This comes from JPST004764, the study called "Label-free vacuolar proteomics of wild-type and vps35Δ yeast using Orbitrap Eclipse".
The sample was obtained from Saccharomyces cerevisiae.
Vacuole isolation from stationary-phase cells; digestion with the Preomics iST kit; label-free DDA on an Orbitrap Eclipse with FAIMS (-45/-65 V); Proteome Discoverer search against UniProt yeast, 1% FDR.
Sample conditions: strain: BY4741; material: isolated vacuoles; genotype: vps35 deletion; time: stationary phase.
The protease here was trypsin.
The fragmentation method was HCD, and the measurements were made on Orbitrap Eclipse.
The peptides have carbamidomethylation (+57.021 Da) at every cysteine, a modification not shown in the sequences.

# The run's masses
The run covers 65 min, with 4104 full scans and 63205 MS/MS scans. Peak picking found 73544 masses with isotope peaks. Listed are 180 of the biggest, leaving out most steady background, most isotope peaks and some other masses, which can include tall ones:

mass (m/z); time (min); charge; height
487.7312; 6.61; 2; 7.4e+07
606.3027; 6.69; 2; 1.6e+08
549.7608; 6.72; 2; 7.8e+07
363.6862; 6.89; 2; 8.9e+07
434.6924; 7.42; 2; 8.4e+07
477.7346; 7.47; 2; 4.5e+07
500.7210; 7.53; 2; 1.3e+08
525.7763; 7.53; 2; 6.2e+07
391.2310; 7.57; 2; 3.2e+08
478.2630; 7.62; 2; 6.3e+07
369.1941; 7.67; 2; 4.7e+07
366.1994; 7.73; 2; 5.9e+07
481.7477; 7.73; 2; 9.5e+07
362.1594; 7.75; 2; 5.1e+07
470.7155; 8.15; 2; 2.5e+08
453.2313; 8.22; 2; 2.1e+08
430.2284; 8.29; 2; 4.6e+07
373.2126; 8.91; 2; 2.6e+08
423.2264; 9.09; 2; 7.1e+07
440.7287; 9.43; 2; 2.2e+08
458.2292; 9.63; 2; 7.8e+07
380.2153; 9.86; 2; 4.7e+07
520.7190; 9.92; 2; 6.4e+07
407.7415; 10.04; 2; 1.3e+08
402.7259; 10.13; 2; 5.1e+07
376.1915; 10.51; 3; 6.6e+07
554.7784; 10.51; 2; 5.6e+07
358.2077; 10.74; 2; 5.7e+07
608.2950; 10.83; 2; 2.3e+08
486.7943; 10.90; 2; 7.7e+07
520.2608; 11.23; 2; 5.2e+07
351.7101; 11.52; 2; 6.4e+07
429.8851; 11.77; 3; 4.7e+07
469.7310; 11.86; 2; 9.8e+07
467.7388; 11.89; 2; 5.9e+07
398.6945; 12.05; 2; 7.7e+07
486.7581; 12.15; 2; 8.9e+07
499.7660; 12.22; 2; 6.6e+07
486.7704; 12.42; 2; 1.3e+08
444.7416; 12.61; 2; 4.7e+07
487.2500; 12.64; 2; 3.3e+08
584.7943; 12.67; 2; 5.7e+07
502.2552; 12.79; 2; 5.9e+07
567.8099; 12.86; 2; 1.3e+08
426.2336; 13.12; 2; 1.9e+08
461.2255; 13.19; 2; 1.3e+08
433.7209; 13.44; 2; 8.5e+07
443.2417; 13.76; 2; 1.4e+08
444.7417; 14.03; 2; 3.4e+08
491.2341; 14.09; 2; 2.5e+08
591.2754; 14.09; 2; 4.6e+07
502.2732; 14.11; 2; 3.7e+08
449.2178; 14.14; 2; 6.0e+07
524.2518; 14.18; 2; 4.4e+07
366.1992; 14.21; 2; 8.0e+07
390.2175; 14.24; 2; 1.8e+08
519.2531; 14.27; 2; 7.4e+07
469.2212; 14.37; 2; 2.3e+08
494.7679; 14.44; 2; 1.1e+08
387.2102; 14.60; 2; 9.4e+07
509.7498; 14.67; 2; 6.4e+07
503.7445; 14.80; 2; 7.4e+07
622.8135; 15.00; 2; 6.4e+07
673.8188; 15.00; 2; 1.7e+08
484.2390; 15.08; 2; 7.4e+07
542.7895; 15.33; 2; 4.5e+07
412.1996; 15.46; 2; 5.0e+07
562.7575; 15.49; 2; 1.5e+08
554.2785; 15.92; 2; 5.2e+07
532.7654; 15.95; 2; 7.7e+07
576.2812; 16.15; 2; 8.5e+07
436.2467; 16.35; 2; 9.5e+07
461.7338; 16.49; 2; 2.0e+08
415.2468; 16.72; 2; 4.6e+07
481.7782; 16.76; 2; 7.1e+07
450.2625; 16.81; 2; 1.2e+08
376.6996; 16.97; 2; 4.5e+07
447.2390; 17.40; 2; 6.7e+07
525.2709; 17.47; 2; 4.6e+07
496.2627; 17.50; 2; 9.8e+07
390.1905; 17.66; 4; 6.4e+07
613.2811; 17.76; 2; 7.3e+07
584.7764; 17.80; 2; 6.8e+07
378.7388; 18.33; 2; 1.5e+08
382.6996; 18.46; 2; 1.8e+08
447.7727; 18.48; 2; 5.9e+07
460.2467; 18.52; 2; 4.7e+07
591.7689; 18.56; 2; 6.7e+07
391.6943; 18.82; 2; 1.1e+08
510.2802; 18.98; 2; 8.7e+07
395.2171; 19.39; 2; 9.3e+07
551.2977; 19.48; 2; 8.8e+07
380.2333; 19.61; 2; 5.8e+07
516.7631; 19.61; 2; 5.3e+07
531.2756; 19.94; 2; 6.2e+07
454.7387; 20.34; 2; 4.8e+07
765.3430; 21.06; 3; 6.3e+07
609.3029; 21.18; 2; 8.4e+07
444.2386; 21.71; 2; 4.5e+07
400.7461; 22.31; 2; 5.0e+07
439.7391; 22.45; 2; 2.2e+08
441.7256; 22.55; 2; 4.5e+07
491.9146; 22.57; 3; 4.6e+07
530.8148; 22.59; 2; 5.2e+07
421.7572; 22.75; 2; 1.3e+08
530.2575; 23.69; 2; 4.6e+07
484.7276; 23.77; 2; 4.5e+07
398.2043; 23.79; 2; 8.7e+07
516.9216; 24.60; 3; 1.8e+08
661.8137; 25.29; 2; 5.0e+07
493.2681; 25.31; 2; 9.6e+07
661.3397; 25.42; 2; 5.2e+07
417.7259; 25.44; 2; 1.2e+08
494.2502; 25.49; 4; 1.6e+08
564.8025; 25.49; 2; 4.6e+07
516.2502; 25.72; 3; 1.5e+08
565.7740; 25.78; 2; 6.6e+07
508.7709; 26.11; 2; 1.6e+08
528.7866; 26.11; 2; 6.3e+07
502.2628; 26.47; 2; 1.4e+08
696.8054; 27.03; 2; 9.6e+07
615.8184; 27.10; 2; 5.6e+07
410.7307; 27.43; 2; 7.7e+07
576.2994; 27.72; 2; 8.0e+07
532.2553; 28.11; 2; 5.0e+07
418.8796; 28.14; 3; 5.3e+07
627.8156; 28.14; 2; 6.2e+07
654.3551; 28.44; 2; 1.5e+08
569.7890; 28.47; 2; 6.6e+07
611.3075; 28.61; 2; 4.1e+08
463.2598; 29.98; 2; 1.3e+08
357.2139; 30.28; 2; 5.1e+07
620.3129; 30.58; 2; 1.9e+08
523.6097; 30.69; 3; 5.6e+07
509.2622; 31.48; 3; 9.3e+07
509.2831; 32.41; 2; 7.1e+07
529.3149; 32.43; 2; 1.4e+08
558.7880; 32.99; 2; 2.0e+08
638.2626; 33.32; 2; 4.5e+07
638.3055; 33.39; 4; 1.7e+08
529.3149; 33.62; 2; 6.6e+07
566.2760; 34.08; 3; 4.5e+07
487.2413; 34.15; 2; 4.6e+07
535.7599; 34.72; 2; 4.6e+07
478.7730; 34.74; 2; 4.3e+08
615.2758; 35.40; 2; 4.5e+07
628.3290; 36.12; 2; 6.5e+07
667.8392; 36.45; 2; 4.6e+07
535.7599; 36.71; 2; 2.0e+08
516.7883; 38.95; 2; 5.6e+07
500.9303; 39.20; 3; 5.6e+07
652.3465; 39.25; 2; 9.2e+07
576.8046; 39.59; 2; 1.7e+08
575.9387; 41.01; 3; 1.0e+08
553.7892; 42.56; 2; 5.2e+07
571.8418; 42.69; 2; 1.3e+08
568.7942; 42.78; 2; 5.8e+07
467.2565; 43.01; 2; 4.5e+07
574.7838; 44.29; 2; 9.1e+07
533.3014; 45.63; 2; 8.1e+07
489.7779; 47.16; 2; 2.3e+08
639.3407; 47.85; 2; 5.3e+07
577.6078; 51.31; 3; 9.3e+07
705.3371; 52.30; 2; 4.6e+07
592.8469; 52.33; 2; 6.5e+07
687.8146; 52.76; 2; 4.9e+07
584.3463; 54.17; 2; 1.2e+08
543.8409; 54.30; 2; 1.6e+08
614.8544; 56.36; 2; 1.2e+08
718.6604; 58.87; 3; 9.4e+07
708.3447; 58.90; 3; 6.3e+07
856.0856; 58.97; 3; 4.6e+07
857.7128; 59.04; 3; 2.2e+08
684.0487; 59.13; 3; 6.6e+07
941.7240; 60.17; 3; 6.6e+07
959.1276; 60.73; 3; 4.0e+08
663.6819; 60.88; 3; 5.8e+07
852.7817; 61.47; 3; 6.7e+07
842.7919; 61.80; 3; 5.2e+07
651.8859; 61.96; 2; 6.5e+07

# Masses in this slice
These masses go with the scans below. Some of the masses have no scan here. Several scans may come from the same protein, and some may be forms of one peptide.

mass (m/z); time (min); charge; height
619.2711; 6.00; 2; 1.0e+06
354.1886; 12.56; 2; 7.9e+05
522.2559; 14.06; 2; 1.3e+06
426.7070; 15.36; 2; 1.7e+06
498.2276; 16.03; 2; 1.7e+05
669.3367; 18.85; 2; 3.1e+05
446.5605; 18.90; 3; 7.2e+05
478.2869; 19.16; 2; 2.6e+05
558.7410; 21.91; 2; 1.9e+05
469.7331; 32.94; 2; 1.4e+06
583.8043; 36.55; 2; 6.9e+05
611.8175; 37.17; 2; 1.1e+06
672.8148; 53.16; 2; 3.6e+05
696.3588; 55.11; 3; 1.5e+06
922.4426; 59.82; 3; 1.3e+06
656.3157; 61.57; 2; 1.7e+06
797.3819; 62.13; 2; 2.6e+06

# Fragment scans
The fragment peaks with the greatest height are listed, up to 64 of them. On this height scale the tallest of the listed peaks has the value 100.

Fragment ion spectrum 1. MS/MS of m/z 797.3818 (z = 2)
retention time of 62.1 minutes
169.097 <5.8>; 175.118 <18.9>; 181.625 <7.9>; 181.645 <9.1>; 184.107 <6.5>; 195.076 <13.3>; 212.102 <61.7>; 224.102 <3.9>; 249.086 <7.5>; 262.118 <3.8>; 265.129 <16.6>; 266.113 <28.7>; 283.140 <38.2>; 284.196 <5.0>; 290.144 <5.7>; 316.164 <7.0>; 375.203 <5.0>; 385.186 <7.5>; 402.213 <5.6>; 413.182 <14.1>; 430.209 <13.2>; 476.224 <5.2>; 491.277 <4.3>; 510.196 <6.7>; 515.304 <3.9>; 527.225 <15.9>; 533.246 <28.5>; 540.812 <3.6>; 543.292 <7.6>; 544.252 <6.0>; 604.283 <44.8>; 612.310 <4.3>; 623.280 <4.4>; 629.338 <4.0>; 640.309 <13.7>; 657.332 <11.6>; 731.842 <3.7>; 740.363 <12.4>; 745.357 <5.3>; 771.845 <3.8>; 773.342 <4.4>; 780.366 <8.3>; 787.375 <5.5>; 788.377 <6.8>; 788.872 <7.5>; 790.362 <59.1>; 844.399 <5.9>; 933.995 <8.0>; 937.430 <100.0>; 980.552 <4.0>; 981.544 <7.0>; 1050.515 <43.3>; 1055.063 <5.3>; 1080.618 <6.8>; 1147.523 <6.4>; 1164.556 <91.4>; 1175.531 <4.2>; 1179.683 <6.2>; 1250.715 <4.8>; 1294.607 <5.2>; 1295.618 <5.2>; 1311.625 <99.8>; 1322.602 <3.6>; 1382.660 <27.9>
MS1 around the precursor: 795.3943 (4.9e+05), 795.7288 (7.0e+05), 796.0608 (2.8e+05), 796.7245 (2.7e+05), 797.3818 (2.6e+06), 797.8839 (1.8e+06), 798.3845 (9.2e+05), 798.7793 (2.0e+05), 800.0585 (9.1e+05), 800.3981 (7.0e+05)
Peptide matches: {"NPAFNLFWAGWDR": "99%"}
Fragment annotation: 175.12 = y1+ | 290.14 = y2+ | 476.22 = y3+ | 533.25 = y4+ | 604.28 = y5+ | 790.36 = y6+ | 937.43 = y7+ | 1050.52 = y8+ | 1164.56 = y9+ | 1311.63 = y10+ | 1382.66 = y11+ | 740.36 = y12++ | 212.10 = b2+ | 283.14 = b3+ | 430.21 = b4+ | 544.25 = b5+ | 657.33 = b6+ | 773.34 = y6-NH3+ | 1147.52 = y9-NH3+ | 1294.61 = y10-NH3+ | 731.84 = y12-NH3++ | 195.08 = b2-NH3+ | 265.13 = b3-H2O+ | 266.11 = b3-NH3+ | 413.18 = b4-NH3+ | 527.23 = b5-NH3+ | 640.31 = b6-NH3+ | 787.38 = b7-NH3+ | 184.11 = a2+ | 402.21 = a4+ | 629.34 = a6+ | 788.38 = parent-H2O++ | 788.87 = parent-NH3++ | 169.10 = internal-PA | 262.12 = internal-FN | 316.16 = internal-PAF | 375.20 = internal-FNL | 543.29 = internal-PAFNL | 1295.62 = y10-NH3+ isotope

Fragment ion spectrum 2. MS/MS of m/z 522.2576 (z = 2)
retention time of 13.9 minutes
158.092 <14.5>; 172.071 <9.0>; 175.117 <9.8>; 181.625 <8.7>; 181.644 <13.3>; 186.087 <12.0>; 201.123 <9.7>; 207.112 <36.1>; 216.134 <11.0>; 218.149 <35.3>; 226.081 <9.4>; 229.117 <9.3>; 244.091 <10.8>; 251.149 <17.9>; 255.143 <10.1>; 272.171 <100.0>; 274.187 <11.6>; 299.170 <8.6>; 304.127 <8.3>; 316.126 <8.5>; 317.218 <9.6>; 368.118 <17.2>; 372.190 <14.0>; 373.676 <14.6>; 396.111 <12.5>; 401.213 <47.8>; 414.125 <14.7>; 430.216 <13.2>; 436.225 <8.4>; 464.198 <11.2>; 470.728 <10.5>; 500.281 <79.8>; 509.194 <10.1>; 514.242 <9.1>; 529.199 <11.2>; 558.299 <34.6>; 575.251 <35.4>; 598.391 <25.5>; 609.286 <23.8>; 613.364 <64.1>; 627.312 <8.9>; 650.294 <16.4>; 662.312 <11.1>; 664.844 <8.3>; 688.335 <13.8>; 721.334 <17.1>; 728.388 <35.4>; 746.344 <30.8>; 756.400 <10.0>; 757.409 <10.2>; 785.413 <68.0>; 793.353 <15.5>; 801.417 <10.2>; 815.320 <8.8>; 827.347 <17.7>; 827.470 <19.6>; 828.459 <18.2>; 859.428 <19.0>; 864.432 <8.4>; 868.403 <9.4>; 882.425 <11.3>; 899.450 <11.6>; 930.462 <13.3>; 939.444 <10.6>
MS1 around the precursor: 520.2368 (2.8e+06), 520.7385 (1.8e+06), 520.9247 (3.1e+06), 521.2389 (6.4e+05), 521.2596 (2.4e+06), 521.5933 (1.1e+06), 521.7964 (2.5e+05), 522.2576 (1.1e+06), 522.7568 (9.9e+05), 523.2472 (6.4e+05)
Peptide matches: {"SGNGDLVEPR": "99%"}
Fragment annotation: 175.12 = y1+ | 272.17 = y2+ | 401.21 = y3+ | 500.28 = y4+ | 613.36 = y5+ | 728.39 = y6+ | 785.41 = y7+ | 899.45 = y8+ | 316.13 = b4+ | 158.09 = y1-NH3+ | 255.14 = y2-NH3+ | 882.43 = y8-NH3+ | 939.44 = y9-NH3+ | 414.13 = b5-NH3+

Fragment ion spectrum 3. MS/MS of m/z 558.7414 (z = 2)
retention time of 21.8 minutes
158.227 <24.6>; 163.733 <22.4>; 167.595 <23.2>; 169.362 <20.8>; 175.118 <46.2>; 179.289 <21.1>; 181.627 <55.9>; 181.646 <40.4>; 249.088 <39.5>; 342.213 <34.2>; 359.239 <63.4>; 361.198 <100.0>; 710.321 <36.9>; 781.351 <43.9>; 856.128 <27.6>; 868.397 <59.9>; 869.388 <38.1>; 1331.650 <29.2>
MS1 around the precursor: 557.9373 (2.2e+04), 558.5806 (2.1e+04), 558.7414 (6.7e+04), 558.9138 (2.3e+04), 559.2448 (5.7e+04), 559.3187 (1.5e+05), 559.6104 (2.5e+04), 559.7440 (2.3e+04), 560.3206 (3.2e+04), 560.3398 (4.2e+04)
Peptide matches: {"M(ox)TSAAYDWR": "99%"}
Fragment annotation: 175.12 = y1+ | 361.20 = y2+ | 710.32 = y5+ | 781.35 = y6+ | 868.40 = y7+ | 249.09 = b2+

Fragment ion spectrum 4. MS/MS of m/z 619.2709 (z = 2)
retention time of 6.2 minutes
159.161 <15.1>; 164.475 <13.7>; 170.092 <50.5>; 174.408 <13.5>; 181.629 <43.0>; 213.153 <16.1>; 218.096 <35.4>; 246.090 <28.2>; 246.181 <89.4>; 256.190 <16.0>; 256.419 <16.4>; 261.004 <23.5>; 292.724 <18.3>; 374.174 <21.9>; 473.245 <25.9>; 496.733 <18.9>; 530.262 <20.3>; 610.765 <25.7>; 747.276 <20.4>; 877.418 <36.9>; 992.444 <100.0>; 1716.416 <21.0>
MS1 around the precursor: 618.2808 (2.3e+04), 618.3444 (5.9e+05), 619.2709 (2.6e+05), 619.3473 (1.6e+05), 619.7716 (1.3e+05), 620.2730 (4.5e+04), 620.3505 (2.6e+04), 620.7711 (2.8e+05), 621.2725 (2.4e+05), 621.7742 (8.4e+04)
Peptide matches: {"NMDGDTKDDVK": "70%", "another sequence or form": "30%"}
Fragment annotation: 246.18 = y2+ | 877.42 = y8+ | 992.44 = y9+ | 496.73 = y9++ | 246.09 = b2+ | 218.10 = a2+ | 610.77 = parent-NH3++

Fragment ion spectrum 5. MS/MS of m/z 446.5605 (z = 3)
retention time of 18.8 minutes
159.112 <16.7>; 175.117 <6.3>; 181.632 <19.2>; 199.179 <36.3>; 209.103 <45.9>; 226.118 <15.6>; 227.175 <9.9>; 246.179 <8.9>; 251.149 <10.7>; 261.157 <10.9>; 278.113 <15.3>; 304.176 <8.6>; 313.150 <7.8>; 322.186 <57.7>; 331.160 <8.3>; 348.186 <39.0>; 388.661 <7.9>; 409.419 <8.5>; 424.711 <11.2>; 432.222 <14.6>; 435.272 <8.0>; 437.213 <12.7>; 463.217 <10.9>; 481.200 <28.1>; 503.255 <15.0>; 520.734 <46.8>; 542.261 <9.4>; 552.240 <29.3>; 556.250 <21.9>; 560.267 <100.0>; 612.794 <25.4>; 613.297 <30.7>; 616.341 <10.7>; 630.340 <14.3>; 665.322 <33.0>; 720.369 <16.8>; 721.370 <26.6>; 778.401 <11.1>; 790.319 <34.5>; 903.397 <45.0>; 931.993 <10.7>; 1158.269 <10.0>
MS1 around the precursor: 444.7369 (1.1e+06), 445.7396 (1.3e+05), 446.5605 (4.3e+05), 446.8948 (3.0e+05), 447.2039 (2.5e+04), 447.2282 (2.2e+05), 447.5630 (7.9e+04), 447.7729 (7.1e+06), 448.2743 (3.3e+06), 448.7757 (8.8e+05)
Peptide matches: {"ILAHLDDPDSNK": "99%"}
Fragment annotation: 261.16 = y2+ | 348.19 = y3+ | 463.22 = y4+ | 560.27 = y5+ | 790.32 = y7+ | 903.40 = y8+ | 520.73 = y9++ | 556.25 = y10++ | 612.79 = y11++ | 227.18 = b2+ | 435.27 = b4+ | 778.40 = b7+ | 331.16 = y3-NH3+ | 542.26 = y5-H2O+ | 199.18 = a2+ | 209.10 = internal-AH | 251.15 = internal-HL | 322.19 = internal-LAH | 437.21 = internal-AHLD | 481.20 = internal-HLDD | 613.30 = y11++ isotope

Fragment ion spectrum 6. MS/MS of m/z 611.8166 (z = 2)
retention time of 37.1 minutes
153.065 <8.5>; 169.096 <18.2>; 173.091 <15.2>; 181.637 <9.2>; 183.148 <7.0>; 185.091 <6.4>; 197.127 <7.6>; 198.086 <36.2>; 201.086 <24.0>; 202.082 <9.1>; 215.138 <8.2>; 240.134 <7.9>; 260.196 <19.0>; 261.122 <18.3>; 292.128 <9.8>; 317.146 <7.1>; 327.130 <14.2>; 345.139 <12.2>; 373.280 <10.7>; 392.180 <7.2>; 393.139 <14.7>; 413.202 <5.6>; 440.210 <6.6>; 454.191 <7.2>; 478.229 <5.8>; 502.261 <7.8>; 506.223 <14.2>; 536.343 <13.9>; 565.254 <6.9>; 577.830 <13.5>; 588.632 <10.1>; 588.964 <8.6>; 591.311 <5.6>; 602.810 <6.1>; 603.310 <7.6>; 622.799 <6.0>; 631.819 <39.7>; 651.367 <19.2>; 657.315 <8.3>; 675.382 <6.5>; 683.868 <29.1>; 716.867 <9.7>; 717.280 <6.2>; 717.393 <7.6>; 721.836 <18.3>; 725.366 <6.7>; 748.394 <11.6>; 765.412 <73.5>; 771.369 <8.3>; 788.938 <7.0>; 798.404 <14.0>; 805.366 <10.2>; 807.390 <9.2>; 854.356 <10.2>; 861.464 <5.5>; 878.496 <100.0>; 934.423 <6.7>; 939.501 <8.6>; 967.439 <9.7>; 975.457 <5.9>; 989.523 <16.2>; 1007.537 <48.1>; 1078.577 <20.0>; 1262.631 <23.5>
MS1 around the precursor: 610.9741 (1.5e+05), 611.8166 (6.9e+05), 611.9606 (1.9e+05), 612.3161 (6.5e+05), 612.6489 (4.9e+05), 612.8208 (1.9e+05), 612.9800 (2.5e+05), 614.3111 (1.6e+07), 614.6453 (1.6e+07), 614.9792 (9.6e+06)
Peptide matches: {"GSAELNDYILK": "99%"}
Fragment annotation: 260.20 = y2+ | 373.28 = y3+ | 536.34 = y4+ | 651.37 = y5+ | 765.41 = y6+ | 878.50 = y7+ | 1007.54 = y8+ | 1078.58 = y9+ | 345.14 = b4+ | 861.46 = y7-NH3+ | 989.52 = y8-H2O+ | 198.09 = b3-H2O+ | 327.13 = b4-H2O+ | 440.21 = b5-H2O+ | 317.15 = a4+ | 602.81 = parent-H2O++ | 603.31 = parent-NH3++ | 173.09 = internal-AE-CO | 201.09 = internal-AE | 392.18 = internal-DYI | 393.14 = internal-NDY | 506.22 = internal-LNDY

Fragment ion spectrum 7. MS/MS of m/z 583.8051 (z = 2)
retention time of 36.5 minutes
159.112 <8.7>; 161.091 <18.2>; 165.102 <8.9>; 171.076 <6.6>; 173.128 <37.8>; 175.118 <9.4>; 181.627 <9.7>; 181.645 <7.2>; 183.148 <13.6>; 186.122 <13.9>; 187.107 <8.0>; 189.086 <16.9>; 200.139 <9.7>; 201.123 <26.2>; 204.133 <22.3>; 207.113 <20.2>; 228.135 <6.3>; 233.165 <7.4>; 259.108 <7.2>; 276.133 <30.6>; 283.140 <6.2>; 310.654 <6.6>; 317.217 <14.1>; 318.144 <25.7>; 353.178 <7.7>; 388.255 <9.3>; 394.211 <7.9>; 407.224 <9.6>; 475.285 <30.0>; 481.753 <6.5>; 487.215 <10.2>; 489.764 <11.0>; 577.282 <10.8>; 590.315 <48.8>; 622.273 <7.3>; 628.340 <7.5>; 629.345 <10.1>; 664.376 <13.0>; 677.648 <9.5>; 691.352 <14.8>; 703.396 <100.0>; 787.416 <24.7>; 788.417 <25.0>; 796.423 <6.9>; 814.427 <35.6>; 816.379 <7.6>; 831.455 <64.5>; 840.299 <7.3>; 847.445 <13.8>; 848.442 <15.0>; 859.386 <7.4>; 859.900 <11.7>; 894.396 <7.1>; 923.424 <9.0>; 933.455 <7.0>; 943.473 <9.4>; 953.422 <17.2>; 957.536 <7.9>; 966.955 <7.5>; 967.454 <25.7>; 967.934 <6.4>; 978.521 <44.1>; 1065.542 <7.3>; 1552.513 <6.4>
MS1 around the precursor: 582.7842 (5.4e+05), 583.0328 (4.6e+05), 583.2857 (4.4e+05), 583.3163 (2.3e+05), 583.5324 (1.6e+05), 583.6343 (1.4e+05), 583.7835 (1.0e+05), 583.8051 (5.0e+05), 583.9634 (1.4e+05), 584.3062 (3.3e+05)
Peptide matches: {"TSFQLDSALGK": "99%"}
Fragment annotation: 204.13 = y2+ | 317.22 = y3+ | 388.26 = y4+ | 475.29 = y5+ | 590.32 = y6+ | 703.40 = y7+ | 831.46 = y8+ | 978.52 = y9+ | 489.76 = y9++ | 189.09 = b2+ | 186.12 = y2-H2O+ | 187.11 = y2-NH3+ | 814.43 = y8-NH3+ | 407.22 = y8-H2O++ | 171.08 = b2-H2O+ | 318.14 = b3-H2O+ | 161.09 = a2+ | 276.13 = internal-FQ

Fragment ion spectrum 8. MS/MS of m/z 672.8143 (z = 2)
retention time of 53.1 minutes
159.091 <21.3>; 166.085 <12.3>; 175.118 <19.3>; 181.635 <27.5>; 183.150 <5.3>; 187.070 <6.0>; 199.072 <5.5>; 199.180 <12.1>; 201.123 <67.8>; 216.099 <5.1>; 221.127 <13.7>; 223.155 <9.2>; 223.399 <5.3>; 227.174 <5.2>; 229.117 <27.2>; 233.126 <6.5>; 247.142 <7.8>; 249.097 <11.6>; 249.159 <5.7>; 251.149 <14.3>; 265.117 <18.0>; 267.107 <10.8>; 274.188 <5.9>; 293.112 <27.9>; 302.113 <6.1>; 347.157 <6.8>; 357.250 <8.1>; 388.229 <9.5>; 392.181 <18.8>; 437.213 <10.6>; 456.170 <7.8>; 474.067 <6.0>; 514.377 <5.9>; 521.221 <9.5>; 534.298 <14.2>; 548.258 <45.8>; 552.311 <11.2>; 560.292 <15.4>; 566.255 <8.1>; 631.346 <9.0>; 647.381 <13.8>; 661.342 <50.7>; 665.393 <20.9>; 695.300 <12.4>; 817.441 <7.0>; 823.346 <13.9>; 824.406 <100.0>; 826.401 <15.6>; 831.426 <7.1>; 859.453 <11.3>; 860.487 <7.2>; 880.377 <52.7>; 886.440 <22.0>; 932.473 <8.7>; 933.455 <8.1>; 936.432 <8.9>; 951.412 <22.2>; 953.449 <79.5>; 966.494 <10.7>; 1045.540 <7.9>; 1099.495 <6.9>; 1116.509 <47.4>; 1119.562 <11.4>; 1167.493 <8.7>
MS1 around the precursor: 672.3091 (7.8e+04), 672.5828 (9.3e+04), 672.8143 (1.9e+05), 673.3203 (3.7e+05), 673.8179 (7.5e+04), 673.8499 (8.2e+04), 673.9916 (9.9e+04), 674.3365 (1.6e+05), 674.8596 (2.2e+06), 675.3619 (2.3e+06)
Peptide matches: {"DLYEYLCNVR": "99%"}
Fragment annotation: 175.12 = y1+ | 274.19 = y2+ | 388.23 = y3+ | 548.26 = y4+ | 661.34 = y5+ | 824.41 = y6+ | 953.45 = y7+ | 1116.51 = y8+ | 229.12 = b2+ | 392.18 = b3+ | 521.22 = b4+ | 201.12 = a2+ | 265.12 = internal-YE-CO | 293.11 = internal-YE
Likely interfering peptide: HITLSLWDTAGQEEFDR, charge 3, m/z 673.32; its peaks: 251.15 = b2+ | 437.21 = y3+ | 552.31 = b5+ | 566.26 = y4+ | 665.39 = b6+ | 695.30 = y5+ | 880.38 = y7+ | 951.41 = y8+ | 966.49 = b8+ | 1167.49 = y10+

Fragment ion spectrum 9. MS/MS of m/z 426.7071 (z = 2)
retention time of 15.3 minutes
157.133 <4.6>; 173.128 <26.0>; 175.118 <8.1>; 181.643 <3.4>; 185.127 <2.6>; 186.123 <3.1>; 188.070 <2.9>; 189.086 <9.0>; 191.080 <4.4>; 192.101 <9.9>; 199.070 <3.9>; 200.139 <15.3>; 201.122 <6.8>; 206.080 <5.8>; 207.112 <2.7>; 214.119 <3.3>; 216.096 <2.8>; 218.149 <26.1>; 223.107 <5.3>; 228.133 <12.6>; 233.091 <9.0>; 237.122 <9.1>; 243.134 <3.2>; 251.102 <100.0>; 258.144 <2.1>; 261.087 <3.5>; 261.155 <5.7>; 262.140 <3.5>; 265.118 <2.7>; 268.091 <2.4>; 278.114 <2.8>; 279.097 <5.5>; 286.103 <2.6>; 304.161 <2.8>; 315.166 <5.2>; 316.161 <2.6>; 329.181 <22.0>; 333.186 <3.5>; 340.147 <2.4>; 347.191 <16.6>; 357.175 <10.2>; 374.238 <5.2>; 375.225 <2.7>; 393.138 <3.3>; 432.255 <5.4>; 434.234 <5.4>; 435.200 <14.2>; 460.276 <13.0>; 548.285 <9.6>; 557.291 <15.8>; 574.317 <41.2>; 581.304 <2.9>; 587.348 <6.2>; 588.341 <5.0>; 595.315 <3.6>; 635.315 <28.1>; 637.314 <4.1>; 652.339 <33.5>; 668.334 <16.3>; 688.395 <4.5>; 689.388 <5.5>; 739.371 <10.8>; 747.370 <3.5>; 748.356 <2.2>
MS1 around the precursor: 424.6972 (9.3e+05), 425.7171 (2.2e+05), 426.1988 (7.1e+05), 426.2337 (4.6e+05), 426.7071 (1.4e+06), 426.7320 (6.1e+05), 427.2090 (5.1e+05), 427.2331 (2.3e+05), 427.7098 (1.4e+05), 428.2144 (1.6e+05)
Peptide matches: {"DYNIEAK": "95%"}
Fragment annotation: 218.15 = y2+ | 347.19 = y3+ | 460.28 = y4+ | 574.32 = y5+ | 279.10 = b2+ | 393.14 = b3+ | 200.14 = y2-H2O+ | 201.12 = y2-NH3+ | 329.18 = y3-H2O+ | 557.29 = y5-NH3+ | 261.09 = b2-H2O+ | 251.10 = a2+ | 228.13 = internal-NI | 243.13 = internal-IE | 278.11 = internal-YN | 357.18 = internal-NIE

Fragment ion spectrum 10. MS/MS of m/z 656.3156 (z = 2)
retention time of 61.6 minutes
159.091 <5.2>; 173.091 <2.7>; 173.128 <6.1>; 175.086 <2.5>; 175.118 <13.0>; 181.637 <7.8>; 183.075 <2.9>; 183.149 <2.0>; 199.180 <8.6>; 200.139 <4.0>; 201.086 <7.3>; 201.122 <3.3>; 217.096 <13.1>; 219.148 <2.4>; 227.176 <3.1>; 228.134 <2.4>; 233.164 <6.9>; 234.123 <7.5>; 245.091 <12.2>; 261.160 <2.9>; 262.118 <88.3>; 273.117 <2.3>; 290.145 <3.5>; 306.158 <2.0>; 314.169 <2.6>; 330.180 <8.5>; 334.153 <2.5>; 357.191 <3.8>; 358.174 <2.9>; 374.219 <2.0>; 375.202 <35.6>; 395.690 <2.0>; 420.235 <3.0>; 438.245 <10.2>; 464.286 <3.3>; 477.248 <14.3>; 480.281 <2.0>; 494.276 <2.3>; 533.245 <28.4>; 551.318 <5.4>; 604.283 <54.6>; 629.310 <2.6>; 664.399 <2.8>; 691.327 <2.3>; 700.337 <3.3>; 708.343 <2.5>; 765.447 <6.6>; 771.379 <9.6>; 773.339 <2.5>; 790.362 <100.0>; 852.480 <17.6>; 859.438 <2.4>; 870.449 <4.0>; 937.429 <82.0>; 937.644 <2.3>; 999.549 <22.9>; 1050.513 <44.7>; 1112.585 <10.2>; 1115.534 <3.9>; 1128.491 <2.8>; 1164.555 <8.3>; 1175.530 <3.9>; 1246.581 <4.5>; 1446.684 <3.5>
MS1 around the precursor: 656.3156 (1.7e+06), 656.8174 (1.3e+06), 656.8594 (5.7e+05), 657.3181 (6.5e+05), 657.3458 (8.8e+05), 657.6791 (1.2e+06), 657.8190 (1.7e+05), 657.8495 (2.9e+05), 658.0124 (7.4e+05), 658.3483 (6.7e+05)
Compared with scan 1, the neutral mass is about 282.13 Da lighter. Shared peaks include scan 1's y1+, y2+, y4+, y5+, y6+, y7+, y8+ and y9+. Moved by the same mass: scan 1's b5+ to 262.12 (b2+ here), b6+ to 375.20 (b3+ here).
Peptide matches: {"FNLFWAGWDR": "99%"}
Fragment annotation: 175.12 = y1+ | 290.15 = y2+ | 533.25 = y4+ | 604.28 = y5+ | 790.36 = y6+ | 937.43 = y7+ | 1050.51 = y8+ | 1164.56 = y9+ | 262.12 = b2+ | 375.20 = b3+ | 708.34 = b5+ | 273.12 = y2-NH3+ | 773.34 = y6-NH3+ | 245.09 = b2-NH3+ | 357.19 = b3-H2O+ | 358.17 = b3-NH3+ | 691.33 = b5-NH3+ | 234.12 = a2+ | 200.14 = internal-NL-CO | 228.13 = internal-NL | 233.16 = internal-LF-CO | 261.16 = internal-LF | 306.16 = internal-FW-CO | 334.15 = internal-FW | 159.09 = immonium W

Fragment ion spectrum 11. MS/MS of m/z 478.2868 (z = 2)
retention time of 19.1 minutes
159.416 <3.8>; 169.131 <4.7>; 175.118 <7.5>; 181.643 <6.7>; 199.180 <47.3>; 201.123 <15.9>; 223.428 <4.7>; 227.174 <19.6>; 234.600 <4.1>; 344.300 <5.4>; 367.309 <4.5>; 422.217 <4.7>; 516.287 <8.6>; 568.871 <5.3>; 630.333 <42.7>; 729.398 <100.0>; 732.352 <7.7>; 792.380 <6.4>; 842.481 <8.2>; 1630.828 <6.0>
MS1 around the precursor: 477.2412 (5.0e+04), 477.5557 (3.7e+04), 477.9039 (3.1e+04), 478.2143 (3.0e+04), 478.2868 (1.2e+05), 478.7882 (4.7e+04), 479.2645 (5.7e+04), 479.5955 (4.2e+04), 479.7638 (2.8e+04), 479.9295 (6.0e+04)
Peptide matches: {"LIVNNAGVR": "99%"}
Fragment annotation: 175.12 = y1+ | 516.29 = y5+ | 630.33 = y6+ | 729.40 = y7+ | 842.48 = y8+ | 227.17 = b2+ | 199.18 = a2+

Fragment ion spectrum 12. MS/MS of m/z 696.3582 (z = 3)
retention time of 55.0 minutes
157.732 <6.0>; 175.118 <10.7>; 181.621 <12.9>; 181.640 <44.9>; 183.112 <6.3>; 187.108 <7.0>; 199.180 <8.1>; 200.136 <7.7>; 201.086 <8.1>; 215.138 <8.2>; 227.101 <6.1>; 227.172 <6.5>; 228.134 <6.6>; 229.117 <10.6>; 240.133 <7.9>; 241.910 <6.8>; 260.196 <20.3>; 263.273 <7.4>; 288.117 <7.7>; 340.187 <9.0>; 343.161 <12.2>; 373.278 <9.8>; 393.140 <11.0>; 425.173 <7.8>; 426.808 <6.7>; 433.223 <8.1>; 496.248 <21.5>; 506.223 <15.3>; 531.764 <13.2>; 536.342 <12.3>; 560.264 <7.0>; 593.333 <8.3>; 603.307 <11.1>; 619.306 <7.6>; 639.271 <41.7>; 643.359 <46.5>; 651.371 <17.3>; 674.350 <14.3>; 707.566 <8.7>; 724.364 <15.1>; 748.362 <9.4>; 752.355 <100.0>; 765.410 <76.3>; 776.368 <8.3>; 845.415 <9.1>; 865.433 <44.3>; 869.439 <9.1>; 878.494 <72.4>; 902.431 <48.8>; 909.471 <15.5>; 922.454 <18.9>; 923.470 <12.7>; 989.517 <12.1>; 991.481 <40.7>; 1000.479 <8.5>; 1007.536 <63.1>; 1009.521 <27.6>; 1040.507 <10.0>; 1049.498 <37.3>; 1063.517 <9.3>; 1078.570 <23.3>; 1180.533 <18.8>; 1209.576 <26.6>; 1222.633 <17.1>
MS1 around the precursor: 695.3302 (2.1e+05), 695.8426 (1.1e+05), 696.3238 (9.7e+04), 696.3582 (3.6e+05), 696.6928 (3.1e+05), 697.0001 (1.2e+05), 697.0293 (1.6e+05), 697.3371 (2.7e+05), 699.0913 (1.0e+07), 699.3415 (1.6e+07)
Relative to scan 6, the neutral mass is about 864.43 Da heavier. The peaks in common include scan 6's y2+, y3+, y4+, y5+, y6+, y7+, y8+ and y9+. Shifted by that mass: scan 6's b4+ to 1209.58 (b12+ here).
Peptide matches: {"SAEHVDILGSAELNDYILK": "99%"}
Fragment annotation: 260.20 = y2+ | 373.28 = y3+ | 536.34 = y4+ | 651.37 = y5+ | 765.41 = y6+ | 878.49 = y7+ | 1007.54 = y8+ | 1078.57 = y9+ | 1222.63 = y11+ | 288.12 = b3+ | 425.17 = b4+ | 639.27 = b6+ | 752.36 = b7+ | 865.43 = b8+ | 433.22 = b8++ | 922.45 = b9+ | 1209.58 = b12+ | 776.37 = b15++ | 989.52 = y8-H2O+ | 603.31 = y11-NH3++ | 991.48 = b10-H2O+ | 496.25 = b10-H2O++ | 531.76 = b11-H2O++ | 724.36 = a7+ | 201.09 = internal-AE | 228.13 = internal-LN | 393.14 = internal-NDY | 506.22 = internal-LNDY
Likely interfering peptide: VENPEIVQMFGGNAEGLER, charge 3, m/z 697.00; its peaks: 175.12 = y1+ | 229.12 = b2+ | 343.16 = b3+ | 902.43 = y9+ | 1040.51 = b9+ | 1049.50 = y10+ | 1180.53 = y11+

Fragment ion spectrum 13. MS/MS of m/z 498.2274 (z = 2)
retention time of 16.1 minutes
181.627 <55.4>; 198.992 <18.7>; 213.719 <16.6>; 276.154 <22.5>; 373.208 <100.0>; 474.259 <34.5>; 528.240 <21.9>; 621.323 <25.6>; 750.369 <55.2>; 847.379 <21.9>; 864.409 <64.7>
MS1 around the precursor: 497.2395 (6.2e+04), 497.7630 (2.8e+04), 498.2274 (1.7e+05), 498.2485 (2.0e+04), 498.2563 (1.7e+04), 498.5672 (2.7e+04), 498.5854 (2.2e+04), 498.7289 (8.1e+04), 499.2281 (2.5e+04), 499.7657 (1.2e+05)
Peptide matches: {"MNEFTPEK": "99%"}
Fragment annotation: 276.15 = y2+ | 373.21 = y3+ | 474.26 = y4+ | 621.32 = y5+ | 750.37 = y6+ | 864.41 = y7+ | 847.38 = y7-NH3+

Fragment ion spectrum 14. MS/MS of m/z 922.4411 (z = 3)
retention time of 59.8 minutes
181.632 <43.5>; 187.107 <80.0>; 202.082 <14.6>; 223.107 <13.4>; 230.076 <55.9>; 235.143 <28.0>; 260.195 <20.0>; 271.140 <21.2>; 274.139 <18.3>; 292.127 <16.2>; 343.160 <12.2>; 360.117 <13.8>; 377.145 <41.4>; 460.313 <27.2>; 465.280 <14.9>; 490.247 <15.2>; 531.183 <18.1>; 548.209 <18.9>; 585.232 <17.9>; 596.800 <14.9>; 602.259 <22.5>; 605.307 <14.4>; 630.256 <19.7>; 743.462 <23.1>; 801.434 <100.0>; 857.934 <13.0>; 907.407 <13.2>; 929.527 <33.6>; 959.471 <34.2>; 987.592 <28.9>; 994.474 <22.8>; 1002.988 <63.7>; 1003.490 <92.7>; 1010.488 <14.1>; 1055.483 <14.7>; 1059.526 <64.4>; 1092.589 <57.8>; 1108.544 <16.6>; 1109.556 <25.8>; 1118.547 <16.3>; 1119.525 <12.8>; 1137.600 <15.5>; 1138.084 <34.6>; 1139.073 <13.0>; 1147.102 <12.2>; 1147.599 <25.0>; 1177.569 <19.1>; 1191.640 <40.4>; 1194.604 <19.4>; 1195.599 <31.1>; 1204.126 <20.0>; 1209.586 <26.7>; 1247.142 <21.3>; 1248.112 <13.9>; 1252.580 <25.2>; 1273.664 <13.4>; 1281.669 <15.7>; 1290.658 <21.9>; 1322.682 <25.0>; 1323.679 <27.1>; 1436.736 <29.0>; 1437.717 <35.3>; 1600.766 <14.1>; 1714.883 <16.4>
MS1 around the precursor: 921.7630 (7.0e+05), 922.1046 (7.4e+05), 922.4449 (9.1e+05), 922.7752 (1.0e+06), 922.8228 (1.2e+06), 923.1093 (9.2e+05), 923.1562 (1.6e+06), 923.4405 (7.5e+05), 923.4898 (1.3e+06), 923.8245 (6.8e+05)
Peptide matches: {"NDFNGVISGFNYNMVYKPEDSLLK selected as M+1": "20%", "NDFN(deam)GVISGFNYNMVYKPEDSLLK": "10%", "NDFNGVISGFNYN(deam)MVYKPEDSLLK": "5%", "another sequence or form": "65%"}
Fragment annotation (best match): 260.20 = y2+ | 460.31 = y4+ | 801.43 = y7+ | 929.53 = y8+ | 1092.59 = y9+ | 1436.74 = y12+ | 959.47 = y16++ | 1002.99 = y17++ | 1059.53 = y18++ | 1194.60 = y21++ | 230.08 = b2+ | 377.15 = b3+ | 548.21 = b5+ | 994.47 = y17-NH3++ | 360.12 = b3-NH3+ | 531.18 = b5-NH3+ | 630.26 = b6-NH3+ | 202.08 = a2+ | 271.14 = internal-NGV | 292.13 = internal-SGF | 1003.49 = y17++ isotope

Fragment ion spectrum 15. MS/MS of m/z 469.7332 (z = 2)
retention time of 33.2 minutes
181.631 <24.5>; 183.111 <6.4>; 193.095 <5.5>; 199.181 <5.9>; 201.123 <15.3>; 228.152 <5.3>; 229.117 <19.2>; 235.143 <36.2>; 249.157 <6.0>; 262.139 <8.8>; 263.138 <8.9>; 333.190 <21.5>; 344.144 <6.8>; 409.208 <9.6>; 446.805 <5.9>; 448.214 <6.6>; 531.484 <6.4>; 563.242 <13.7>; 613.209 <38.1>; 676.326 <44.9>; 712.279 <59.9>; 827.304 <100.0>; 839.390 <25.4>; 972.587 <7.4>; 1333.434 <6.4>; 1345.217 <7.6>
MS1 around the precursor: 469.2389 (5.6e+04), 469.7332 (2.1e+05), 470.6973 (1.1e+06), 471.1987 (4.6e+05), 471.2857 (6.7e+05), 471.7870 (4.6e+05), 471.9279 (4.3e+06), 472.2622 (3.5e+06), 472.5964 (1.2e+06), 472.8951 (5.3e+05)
Peptide matches: {"VYLDDWK": "99%"}
Fragment annotation: 333.19 = y2+ | 448.21 = y3+ | 563.24 = y4+ | 676.33 = y5+ | 839.39 = y6+ | 263.14 = b2+ | 235.14 = a2+ | 344.14 = internal-LDD

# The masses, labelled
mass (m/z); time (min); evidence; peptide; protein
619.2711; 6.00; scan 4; NMDGDTKDDVK (uncertain); HYP2, if the peptide is right
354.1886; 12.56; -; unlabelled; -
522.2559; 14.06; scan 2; SGNGDLVEPR; LRO1
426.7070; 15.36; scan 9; DYNIEAK; LRO1
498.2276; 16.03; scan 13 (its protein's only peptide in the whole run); MNEFTPEK; UTP11 (rests on one peptide)
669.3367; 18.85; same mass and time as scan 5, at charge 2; ILAHLDDPDSNK; MTR2
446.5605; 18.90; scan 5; ILAHLDDPDSNK; MTR2
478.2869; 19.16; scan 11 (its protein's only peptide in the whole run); LIVNNAGVR; TDA5 (rests on one peptide)
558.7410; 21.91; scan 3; M(ox)TSAAYDWR; LRO1
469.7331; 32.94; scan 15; VYLDDWK; LRO1
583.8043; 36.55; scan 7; TSFQLDSALGK; CAB4
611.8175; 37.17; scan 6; GSAELNDYILK; LRO1
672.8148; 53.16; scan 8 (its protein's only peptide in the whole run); DLYEYLCNVR; CSM1 (rests on one peptide)
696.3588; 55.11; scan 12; SAEHVDILGSAELNDYILK; LRO1
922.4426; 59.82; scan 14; NDFNGVISGFNYNMVYKPEDSLLK selected as M+1 (only a guess); MTR2, if the peptide is right
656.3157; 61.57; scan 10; FNLFWAGWDR; Protease 1 (P15636) of Achromobacter lyticus, a contaminant
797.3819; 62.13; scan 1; NPAFNLFWAGWDR; Protease 1 (P15636) of Achromobacter lyticus, a contaminant

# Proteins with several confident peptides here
- Scans 1 and 10: 2 peptides of Protease 1 (P15636, Achromobacter lyticus), a common contaminant. These scans cover residues 329-341 of its 653 residues.
- Scans 2, 3, 6, 9, 12 and 15: 6 peptides of Phospholipid:diacylglycerol acyltransferase (LRO1, P40345). These scans cover residues 120-126, 166-172, 279-287, 615-633 and 636-645 of its 661 residues.